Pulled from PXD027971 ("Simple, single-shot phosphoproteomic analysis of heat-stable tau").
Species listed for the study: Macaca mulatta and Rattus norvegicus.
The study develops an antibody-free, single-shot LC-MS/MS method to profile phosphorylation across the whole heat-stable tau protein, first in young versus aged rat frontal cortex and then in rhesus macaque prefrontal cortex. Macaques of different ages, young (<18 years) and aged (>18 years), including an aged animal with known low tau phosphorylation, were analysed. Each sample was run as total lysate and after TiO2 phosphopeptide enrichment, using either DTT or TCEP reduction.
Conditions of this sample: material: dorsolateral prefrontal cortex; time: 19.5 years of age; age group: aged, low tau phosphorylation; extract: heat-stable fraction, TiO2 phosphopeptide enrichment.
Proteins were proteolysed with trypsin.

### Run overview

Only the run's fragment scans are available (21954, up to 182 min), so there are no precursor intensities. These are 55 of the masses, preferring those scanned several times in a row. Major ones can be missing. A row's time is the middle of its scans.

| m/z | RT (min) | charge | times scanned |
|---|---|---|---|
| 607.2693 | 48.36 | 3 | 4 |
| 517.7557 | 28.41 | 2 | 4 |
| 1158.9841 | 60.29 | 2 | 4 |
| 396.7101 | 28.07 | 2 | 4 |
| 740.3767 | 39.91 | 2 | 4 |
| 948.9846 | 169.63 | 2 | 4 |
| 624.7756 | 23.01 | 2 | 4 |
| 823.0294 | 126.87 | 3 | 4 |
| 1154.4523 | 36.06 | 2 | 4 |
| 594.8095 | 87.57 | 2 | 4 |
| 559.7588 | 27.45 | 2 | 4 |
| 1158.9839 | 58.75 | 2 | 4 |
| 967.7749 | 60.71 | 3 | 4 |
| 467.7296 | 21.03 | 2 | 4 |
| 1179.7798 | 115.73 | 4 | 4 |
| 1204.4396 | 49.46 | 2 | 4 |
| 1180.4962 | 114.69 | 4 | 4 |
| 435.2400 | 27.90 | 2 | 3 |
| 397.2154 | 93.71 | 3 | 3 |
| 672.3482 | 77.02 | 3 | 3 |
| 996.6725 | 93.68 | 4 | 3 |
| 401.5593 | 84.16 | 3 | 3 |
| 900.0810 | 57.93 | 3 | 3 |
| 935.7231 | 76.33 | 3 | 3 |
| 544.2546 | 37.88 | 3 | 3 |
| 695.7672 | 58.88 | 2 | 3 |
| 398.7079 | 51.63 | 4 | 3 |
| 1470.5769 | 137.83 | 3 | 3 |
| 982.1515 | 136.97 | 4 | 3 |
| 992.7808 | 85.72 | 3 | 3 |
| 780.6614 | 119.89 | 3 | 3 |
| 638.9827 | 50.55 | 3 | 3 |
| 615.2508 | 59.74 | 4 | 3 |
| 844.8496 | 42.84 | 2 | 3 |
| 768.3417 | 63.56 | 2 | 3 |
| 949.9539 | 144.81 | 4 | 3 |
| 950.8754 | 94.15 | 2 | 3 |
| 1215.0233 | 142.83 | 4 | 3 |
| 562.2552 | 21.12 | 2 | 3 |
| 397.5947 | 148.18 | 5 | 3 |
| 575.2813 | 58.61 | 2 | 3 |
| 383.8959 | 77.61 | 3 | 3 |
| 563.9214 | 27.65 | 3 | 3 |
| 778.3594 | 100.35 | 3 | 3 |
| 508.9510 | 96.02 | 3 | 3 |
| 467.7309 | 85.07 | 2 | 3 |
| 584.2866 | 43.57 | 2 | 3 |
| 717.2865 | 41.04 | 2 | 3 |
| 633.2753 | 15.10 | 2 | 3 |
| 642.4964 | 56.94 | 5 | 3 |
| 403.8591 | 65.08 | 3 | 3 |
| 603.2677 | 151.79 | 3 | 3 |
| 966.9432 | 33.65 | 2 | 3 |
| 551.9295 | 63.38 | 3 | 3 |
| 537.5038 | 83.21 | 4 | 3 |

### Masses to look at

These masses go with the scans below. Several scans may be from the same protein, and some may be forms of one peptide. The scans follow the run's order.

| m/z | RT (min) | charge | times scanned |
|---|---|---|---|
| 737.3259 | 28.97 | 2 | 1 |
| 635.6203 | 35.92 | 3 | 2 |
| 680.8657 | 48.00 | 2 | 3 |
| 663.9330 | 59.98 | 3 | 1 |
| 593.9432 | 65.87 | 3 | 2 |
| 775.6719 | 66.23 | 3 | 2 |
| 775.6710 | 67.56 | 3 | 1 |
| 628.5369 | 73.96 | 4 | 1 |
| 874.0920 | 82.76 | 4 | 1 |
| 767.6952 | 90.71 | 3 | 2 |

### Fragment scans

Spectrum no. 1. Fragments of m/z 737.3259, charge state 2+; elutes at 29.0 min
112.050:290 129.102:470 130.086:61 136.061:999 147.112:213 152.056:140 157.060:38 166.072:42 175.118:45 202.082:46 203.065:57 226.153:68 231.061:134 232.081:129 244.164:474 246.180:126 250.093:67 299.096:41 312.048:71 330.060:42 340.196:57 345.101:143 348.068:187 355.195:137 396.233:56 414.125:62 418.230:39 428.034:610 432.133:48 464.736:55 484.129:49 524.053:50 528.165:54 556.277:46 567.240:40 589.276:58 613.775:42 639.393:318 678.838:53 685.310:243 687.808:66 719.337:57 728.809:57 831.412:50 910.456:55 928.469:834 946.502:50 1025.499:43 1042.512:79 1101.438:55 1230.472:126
Match: DDNSNPGGKTDEPK
Estimated confidence: firm
What each peak is: y1 = 147.112, y2 = 244.164, y5 = 589.276, y8 = 831.412, y9 = 928.469, y9^2 = 464.736, y10 = 1042.512, b2 = 231.061, b3 = 345.101, b4 = 432.133, b11 = 1101.438, b12 = 1230.472, y1-18 = 129.102, y1-17 = 130.086, y2-18 = 226.153, y3-18 = 355.195, y9-18 = 910.456, y10-17 = 1025.499, y11-18^2 = 556.277, y12-17^2 = 613.775, b4-18 = 414.125, b5-18 = 528.165, a2 = 203.065, precursor-17^2 = 728.809, internal PGGK = 340.196

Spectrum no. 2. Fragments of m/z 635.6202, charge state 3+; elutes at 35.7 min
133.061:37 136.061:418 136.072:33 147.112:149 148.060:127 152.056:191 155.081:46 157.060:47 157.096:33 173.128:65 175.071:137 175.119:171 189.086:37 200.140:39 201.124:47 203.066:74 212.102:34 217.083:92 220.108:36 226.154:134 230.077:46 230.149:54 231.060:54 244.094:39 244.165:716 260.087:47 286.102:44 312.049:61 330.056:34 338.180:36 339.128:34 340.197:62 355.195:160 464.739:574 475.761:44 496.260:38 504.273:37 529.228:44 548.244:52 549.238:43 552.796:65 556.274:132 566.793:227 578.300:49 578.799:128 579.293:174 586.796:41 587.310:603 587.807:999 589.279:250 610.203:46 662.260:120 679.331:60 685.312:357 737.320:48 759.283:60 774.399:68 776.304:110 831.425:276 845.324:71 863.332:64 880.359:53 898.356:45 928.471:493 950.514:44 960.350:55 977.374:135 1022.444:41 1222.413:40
Against scan 1, this peptide measures about 431.20 Da heavier. The peaks in common include scan 1's y1, y2, y5, y8, y9 and y9^2. Moved by the same mass: scan 1's b2 to 662.260 (b6 here), b3 to 776.304 (b7 here), b4 to 863.332 (b8 here).
Match: DSTKDDNSNPGGKTDEPK
Estimated confidence: firm
What each peak is: y1 = 147.112, y2 = 244.165, y5 = 589.279, y7 = 774.399, y8 = 831.425, y9 = 928.471, y9^2 = 464.739, y14^2 = 737.320, b2 = 203.066, b6 = 662.260, b7 = 776.304, b8 = 863.332, b9 = 977.374, y2-18 = 226.154, y3-18 = 355.195, y11-18^2 = 556.274, b3-18 = 286.102, b5-18 = 529.228, b7-17 = 759.283, b8-18 = 845.324, b9-17 = 960.350, a2 = 175.071, internal PG = 155.081, internal ST = 189.086, internal NP = 212.102, internal TD = 217.083, internal DN = 230.077, internal TK = 230.149, internal DD = 231.060, internal PGGK = 340.197

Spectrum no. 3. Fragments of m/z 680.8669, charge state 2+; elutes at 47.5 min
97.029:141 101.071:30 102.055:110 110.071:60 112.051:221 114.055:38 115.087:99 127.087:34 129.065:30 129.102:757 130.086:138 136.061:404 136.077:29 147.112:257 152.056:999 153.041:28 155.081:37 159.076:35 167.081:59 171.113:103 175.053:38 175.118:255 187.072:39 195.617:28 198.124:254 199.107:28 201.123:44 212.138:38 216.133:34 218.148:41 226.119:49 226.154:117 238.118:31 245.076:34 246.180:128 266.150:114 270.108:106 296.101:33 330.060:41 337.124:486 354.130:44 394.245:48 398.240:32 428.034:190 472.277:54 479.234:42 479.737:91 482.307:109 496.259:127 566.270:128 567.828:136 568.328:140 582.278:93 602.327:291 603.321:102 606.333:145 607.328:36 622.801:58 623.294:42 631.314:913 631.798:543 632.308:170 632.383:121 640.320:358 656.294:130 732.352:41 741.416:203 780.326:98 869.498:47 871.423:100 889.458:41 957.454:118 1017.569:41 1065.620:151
Match: KS[+79.9663]PVKPTAPEVK
Estimated confidence: good
What each peak is: y1 = 147.112, y2 = 246.180, y4 = 472.277, y7 = 741.416, y8 = 869.498, y10 = 1065.620, b2 = 296.101, b8 = 889.458, y1-18 = 129.102, y1-17 = 130.086, y11-98^2 = 567.828, b2-98 = 198.124, b4-98 = 394.245, b10-98 = 1017.569, imm. E = 102.055, y11-98^2 isotope = 568.328

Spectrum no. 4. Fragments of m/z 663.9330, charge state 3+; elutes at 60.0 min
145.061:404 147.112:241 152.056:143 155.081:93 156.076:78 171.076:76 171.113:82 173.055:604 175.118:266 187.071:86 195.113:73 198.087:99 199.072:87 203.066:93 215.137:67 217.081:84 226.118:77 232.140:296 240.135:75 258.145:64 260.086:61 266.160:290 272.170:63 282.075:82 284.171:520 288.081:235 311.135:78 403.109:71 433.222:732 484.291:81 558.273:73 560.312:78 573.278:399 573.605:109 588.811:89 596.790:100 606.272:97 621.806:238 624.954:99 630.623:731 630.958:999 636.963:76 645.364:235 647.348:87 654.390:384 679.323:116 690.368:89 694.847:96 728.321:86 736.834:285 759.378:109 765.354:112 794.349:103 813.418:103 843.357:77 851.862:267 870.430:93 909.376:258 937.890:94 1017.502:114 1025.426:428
Match: DGDDDDDDRDSDGLSIHK
Estimated confidence: firm
What each peak is: y1 = 147.112, y2 = 284.171, y4 = 484.291, y6 = 654.390, y11^2 = 621.806, y12^2 = 679.323, y13^2 = 736.834, y14^2 = 794.349, y15^2 = 851.862, y16^2 = 909.376, y17^2 = 937.890, b2 = 173.055, b3 = 288.081, b4 = 403.109, y2-18 = 266.160, y13-17^2 = 728.321, y15-17^2 = 843.357, a2 = 145.061, a3 = 260.086, internal GLS-18 = 240.135, internal GLS = 258.145

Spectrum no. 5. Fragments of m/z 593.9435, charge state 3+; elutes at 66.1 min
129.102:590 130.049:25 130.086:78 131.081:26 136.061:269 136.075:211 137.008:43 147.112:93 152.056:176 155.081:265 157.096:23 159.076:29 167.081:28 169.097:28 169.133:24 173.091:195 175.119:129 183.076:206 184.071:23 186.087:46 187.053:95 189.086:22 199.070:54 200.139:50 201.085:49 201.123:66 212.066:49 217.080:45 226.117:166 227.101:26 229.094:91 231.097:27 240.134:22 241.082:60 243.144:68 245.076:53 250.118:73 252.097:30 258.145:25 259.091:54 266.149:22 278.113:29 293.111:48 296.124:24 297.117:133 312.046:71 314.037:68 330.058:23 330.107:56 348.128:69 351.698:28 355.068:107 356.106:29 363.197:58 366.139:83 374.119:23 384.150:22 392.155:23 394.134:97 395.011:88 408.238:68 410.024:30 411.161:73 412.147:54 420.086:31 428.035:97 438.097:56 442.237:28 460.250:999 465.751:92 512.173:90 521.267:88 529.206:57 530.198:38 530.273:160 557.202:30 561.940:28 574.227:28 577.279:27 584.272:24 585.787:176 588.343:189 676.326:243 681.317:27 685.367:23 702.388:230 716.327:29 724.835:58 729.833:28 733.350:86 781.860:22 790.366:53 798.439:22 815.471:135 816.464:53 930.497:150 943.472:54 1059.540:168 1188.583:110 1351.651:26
Match: EANNYEEDLNKPTSR
Estimated confidence: firm
What each peak is: y1 = 175.119, y3 = 363.197, y4 = 460.250, y5 = 588.343, y6 = 702.388, y6^2 = 351.698, y7 = 815.471, y7^2 = 408.238, y8 = 930.497, y8^2 = 465.751, y9 = 1059.540, y9^2 = 530.273, y10 = 1188.583, y11 = 1351.651, y11^2 = 676.326, y12^2 = 733.350, y13^2 = 790.366, b2 = 201.085, y4-18 = 442.237, y6-17 = 685.367, y7-17 = 798.439, y9-18^2 = 521.267, y10-18^2 = 585.787, y12-17^2 = 724.835, y13-17^2 = 781.860, b2-18 = 183.076, b3-18 = 297.117, b4-18 = 411.161, b4-17 = 412.147, b5-18 = 574.227, a2 = 173.091, internal AN = 186.087, internal TS = 189.086, internal ED-28 = 217.080, internal NN = 229.094, internal EE-28 = 231.097, internal EE-18 = 241.082, internal NK = 243.144, internal ED = 245.076, internal NY-28 = 250.118, internal EE = 259.091, internal NY = 278.113, internal YE = 293.111, internal EED-18 = 356.106, internal EED = 374.119, internal NNY = 392.155, imm. Y = 136.075

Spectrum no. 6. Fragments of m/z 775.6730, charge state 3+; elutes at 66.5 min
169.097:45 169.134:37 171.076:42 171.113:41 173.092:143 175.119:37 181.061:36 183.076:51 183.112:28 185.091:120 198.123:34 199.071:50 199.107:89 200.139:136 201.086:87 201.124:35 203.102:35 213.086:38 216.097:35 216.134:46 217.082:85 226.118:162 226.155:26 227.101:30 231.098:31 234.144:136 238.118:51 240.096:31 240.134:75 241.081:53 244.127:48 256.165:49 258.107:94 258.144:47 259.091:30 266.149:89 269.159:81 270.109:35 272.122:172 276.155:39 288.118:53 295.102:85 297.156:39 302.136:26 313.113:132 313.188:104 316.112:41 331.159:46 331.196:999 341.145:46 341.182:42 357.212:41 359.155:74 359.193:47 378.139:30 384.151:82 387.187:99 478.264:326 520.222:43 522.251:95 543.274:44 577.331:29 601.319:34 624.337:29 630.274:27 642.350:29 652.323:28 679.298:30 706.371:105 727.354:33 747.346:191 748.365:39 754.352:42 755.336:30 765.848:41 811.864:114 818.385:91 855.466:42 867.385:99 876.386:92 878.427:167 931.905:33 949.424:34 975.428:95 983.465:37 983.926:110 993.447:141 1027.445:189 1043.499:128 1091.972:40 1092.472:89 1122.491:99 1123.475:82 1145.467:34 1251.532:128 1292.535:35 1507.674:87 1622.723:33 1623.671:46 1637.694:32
Match: AAESSQEN[+0.9840]GAKEEDGDEVFPSK
Estimated confidence: firm
What each peak is: y2 = 234.144, y3 = 331.196, y4 = 478.264, y5 = 577.331, y6 = 706.371, y8 = 878.427, y9 = 993.447, y10 = 1122.491, y11 = 1251.532, y14 = 1507.674, y14^2 = 754.352, y15 = 1622.723, y15^2 = 811.864, y16^2 = 876.386, y18^2 = 983.926, y19^2 = 1027.445, y20^2 = 1091.972, b3 = 272.122, b4 = 359.155, y2-18 = 216.134, y3-18 = 313.188, y9-18 = 975.428, y16-18^2 = 867.385, y17-17^2 = 931.905, b4-18 = 341.145, a3 = 244.127, a4 = 331.159, internal AE-28 = 173.092, internal AE-18 = 183.076, internal PS = 185.091, internal ES-18 = 199.071, internal AK = 200.139, internal AE = 201.086, internal SQ = 216.097, internal ES = 217.082, internal EE-28 = 231.098, internal QE-18 = 240.096, internal KE-18 = 240.134, internal EE-18 = 241.081, internal QE = 258.107, internal KE = 258.144, internal EE = 259.091, internal AES-18 = 270.109, internal AES = 288.118, internal KEE = 387.187, y20^2 isotope = 1092.472

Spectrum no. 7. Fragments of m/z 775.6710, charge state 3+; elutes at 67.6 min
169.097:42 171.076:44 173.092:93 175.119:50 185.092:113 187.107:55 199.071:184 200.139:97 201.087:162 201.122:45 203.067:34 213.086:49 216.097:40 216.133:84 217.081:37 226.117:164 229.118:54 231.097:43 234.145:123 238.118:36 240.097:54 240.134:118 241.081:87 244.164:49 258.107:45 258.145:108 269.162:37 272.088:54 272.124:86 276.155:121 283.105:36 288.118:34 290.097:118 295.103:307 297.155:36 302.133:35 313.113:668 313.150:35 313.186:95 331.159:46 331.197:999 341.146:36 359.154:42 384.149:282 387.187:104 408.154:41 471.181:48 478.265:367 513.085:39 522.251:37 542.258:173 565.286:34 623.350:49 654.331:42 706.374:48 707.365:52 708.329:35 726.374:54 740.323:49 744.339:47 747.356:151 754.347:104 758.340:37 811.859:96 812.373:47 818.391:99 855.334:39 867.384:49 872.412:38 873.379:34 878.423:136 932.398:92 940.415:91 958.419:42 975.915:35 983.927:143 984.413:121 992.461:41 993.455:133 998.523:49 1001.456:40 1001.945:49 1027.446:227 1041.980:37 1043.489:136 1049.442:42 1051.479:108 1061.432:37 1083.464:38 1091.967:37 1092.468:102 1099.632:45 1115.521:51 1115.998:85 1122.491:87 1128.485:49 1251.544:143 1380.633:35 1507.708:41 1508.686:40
The same precursor as scan 6. Recurring here: scan 6's y9, y10, y11, y14^2, y15^2, y18^2, y19^2 and y20^2.
Match: AAESSQEN[+0.9840]GAKEEDGDEVFPSK
Estimated confidence: firm
What each peak is: y2 = 234.145, y3 = 331.197, y4 = 478.265, y6 = 706.374, y8 = 878.423, y9 = 993.455, y10 = 1122.491, y11 = 1251.544, y14^2 = 754.347, y15^2 = 811.859, y17^2 = 940.415, y18^2 = 983.927, y19^2 = 1027.446, y20^2 = 1091.967, b3 = 272.124, b4 = 359.154, y2-18 = 216.133, y3-18 = 313.186, y16-18^2 = 867.384, b4-18 = 341.146, a4 = 331.159, internal AES = 288.118, internal KEE = 387.187

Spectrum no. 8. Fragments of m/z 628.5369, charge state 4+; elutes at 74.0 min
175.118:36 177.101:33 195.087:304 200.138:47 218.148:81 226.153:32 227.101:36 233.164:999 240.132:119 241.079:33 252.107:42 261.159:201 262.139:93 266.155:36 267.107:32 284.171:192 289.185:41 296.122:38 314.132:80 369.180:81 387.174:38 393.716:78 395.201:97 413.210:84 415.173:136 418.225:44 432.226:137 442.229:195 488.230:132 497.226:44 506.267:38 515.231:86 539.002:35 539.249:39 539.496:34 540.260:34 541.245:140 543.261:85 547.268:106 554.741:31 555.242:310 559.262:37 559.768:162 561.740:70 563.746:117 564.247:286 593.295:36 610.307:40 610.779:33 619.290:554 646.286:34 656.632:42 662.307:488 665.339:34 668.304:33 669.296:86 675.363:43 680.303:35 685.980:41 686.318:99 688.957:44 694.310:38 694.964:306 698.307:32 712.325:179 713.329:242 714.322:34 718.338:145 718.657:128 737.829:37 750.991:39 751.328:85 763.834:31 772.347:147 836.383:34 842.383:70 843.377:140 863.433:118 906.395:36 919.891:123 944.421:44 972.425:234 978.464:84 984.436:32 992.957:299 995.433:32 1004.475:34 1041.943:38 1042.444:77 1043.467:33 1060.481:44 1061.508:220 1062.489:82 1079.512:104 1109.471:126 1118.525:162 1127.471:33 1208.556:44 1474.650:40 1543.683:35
Match: LFPAPSEKS[+79.9663]HEETDSTKEEAAK
Estimated confidence: fair
Not ruled out: LFPAPS[+79.9663]EKSHEETDSTKEEAAK, speculative
Positional isomers that this scan does not fully resolve.
What each peak is, assuming the first: y2 = 218.148, y3 = 289.185, y4 = 418.225, y5 = 547.268, y6 = 675.363, y8 = 863.433, y8^2 = 432.226, y9 = 978.464, y10 = 1079.512, y10^2 = 540.260, y11 = 1208.556, y12^2 = 669.296, y13 = 1474.650, y13^2 = 737.829, y18^2 = 1041.943, y18^3 = 694.964, y20^3 = 750.991, b2 = 261.159, y2-18 = 200.138, y10-18 = 1061.508, y10-17 = 1062.489, y14-98 = 1543.683, y14-98^2 = 772.347, y15-98^2 = 836.383, y17-98^2 = 944.421, y18-98^2 = 992.957, b13-98^2 = 718.338, a2 = 233.164, internal PSE-18 = 296.122, internal PSE = 314.132, internal PSEK = 442.229, internal TKEE = 488.230, y20^3 isotope = 751.328, y18^2 isotope = 1042.444

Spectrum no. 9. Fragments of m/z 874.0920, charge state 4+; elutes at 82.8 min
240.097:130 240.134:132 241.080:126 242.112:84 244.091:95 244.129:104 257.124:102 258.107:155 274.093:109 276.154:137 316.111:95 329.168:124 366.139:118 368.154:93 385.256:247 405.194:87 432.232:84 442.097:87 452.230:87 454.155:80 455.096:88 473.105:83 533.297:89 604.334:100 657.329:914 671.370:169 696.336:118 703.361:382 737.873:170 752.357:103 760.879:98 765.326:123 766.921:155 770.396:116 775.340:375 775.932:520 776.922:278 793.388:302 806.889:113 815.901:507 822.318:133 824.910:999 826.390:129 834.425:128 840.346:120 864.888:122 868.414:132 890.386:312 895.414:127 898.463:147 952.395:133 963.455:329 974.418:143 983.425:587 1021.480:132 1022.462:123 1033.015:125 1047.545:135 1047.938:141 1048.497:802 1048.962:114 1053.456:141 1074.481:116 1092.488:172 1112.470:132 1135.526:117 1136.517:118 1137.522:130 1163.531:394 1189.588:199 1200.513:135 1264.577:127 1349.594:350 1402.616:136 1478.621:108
Match: EGSS[+79.9663]EKEEGEQEEGETEAEGEAEETEAKEEK
Estimated confidence: tentative
Not ruled out: EGS[+79.9663]SEKEEGEQEEGETEAEGEAEETEAKEEK, tentative
Positional isomers that this scan does not fully resolve.
What each peak is, assuming the first: y2 = 276.154, y3 = 405.194, y4 = 533.297, y5 = 604.334, y7 = 834.425, y8 = 963.455, y9 = 1092.488, y10 = 1163.531, y12 = 1349.594, y13 = 1478.621, y14^2 = 775.340, y16^2 = 890.386, y18^2 = 983.425, y19^2 = 1047.938, y20^2 = 1112.470, y9-18 = 1074.481, y18-18^2 = 974.418, internal AEG-18 = 240.097, internal AEG = 258.107, internal EEG = 316.111

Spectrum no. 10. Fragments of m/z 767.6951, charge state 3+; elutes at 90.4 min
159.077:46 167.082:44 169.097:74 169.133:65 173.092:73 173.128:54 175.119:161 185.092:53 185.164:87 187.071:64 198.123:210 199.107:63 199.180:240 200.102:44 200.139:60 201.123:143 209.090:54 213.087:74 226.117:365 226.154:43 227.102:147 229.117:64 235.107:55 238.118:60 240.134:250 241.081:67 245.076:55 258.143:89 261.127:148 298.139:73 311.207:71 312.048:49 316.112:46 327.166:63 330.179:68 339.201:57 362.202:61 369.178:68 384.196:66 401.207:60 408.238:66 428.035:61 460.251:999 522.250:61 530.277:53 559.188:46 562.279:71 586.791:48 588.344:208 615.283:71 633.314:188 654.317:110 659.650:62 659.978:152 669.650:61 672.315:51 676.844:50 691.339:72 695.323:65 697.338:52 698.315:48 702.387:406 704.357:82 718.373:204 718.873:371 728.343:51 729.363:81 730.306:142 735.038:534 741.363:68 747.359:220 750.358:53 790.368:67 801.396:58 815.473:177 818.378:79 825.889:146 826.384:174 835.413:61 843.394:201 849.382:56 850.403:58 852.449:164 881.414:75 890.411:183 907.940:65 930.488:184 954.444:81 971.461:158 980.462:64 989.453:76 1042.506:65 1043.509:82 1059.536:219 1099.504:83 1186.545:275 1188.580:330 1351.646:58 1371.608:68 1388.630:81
Against scan 5, the neutral mass is about 521.25 Da heavier. Recurring here: scan 5's y7, y7^2, y8, y9, y9^2, y10, y11 and y13^2.
Match: LIS[+79.9663]KEANNYEEDLNKPTSR
Estimated confidence: firm
What each peak is: y1 = 175.119, y4 = 460.251, y5 = 588.344, y6 = 702.387, y7 = 815.473, y7^2 = 408.238, y8 = 930.488, y9 = 1059.536, y9^2 = 530.277, y10 = 1188.580, y11 = 1351.646, y13^2 = 790.368, y14^2 = 825.889, y15^2 = 890.411, y16^2 = 954.444, y9-17 = 1042.506, y15-18^2 = 881.414, b7-18 = 818.378, b8-98 = 852.449, b12-98 = 1388.630, a2 = 199.180, precursor-98^3 = 735.038, y14^2 isotope = 826.384, y9-17 isotope = 1043.509

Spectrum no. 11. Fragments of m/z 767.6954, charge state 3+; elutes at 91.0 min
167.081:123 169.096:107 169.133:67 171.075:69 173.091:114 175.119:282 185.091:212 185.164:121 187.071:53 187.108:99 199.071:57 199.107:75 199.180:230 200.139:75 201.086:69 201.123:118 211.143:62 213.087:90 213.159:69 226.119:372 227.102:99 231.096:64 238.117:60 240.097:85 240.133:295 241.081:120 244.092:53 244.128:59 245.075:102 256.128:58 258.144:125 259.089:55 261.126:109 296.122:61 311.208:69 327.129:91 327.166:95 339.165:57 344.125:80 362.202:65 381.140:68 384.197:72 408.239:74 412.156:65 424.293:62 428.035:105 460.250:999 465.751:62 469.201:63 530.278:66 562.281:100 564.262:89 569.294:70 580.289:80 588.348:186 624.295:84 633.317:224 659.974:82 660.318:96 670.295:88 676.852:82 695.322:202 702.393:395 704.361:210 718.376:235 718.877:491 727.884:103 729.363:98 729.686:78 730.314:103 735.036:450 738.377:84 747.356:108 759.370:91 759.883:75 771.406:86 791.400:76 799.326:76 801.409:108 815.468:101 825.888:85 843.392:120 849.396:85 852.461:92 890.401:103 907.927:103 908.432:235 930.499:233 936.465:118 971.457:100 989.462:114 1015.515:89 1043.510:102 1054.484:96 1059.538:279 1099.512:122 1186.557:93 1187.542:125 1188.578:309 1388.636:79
Same precursor as scan 10. Shared peaks include scan 10's y7, y7^2, y8, y9, y9^2, y10, y14^2 and y15^2.
Match: LIS[+79.9663]KEANNYEEDLNKPTSR
Estimated confidence: firm
What each peak is: y1 = 175.119, y4 = 460.250, y5 = 588.348, y6 = 702.393, y7 = 815.468, y7^2 = 408.239, y8 = 930.499, y8^2 = 465.751, y9 = 1059.538, y9^2 = 530.278, y10 = 1188.578, y14^2 = 825.888, y15^2 = 890.401, b4-98 = 424.293, b8-98 = 852.461, b9-98 = 1015.515, b12-98 = 1388.636, a2 = 199.180, precursor-98^3 = 735.036

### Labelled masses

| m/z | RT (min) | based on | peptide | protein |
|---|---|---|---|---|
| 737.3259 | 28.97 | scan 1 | DDNSNPGGKTDEPK | Secretogranin-3 (A0A8J8YHC9) |
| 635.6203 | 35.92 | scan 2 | DSTKDDNSNPGGKTDEPK | Secretogranin-3 (A0A8J8YHC9) |
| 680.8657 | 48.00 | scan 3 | KS[+79.9663]PVKPTAPEVK | NEFM |
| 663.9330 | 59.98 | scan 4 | DGDDDDDDRDSDGLSIHK | PTPRZ1 |
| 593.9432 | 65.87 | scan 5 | EANNYEEDLNKPTSR | Secretogranin-3 (A0A8J8YHC9) |
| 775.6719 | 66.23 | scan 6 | AAESSQEN[+0.9840]GAKEEDGDEVFPSK | RCSD1 |
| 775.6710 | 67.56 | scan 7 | AAESSQEN[+0.9840]GAKEEDGDEVFPSK | RCSD1 |
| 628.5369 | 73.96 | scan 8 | LFPAPSEKS[+79.9663]HEETDSTKEEAAK (site uncertain) | Secretogranin-3 (A0A8J8YHC9) |
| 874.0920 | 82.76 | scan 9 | EGSS[+79.9663]EKEEGEQEEGETEAEGEAEETEAKEEK (site uncertain) | NEFM |
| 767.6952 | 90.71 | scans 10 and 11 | LIS[+79.9663]KEANNYEEDLNKPTSR | Secretogranin-3 (A0A8J8YHC9) |

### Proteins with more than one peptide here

- Scans 1, 2, 5, 8, 10 and 11: 5 peptides of Secretogranin-3 (EGK_17495, A0A8J8YHC9). These scans cover residues 200-218, 354-375 and 385-402 of its 468 residues.
- Scans 3 and 9: 2 peptides of Neurofilament medium polypeptide (NEFM, F6XT64). These scans cover residues 511-522 and 559-589 of its 919 residues.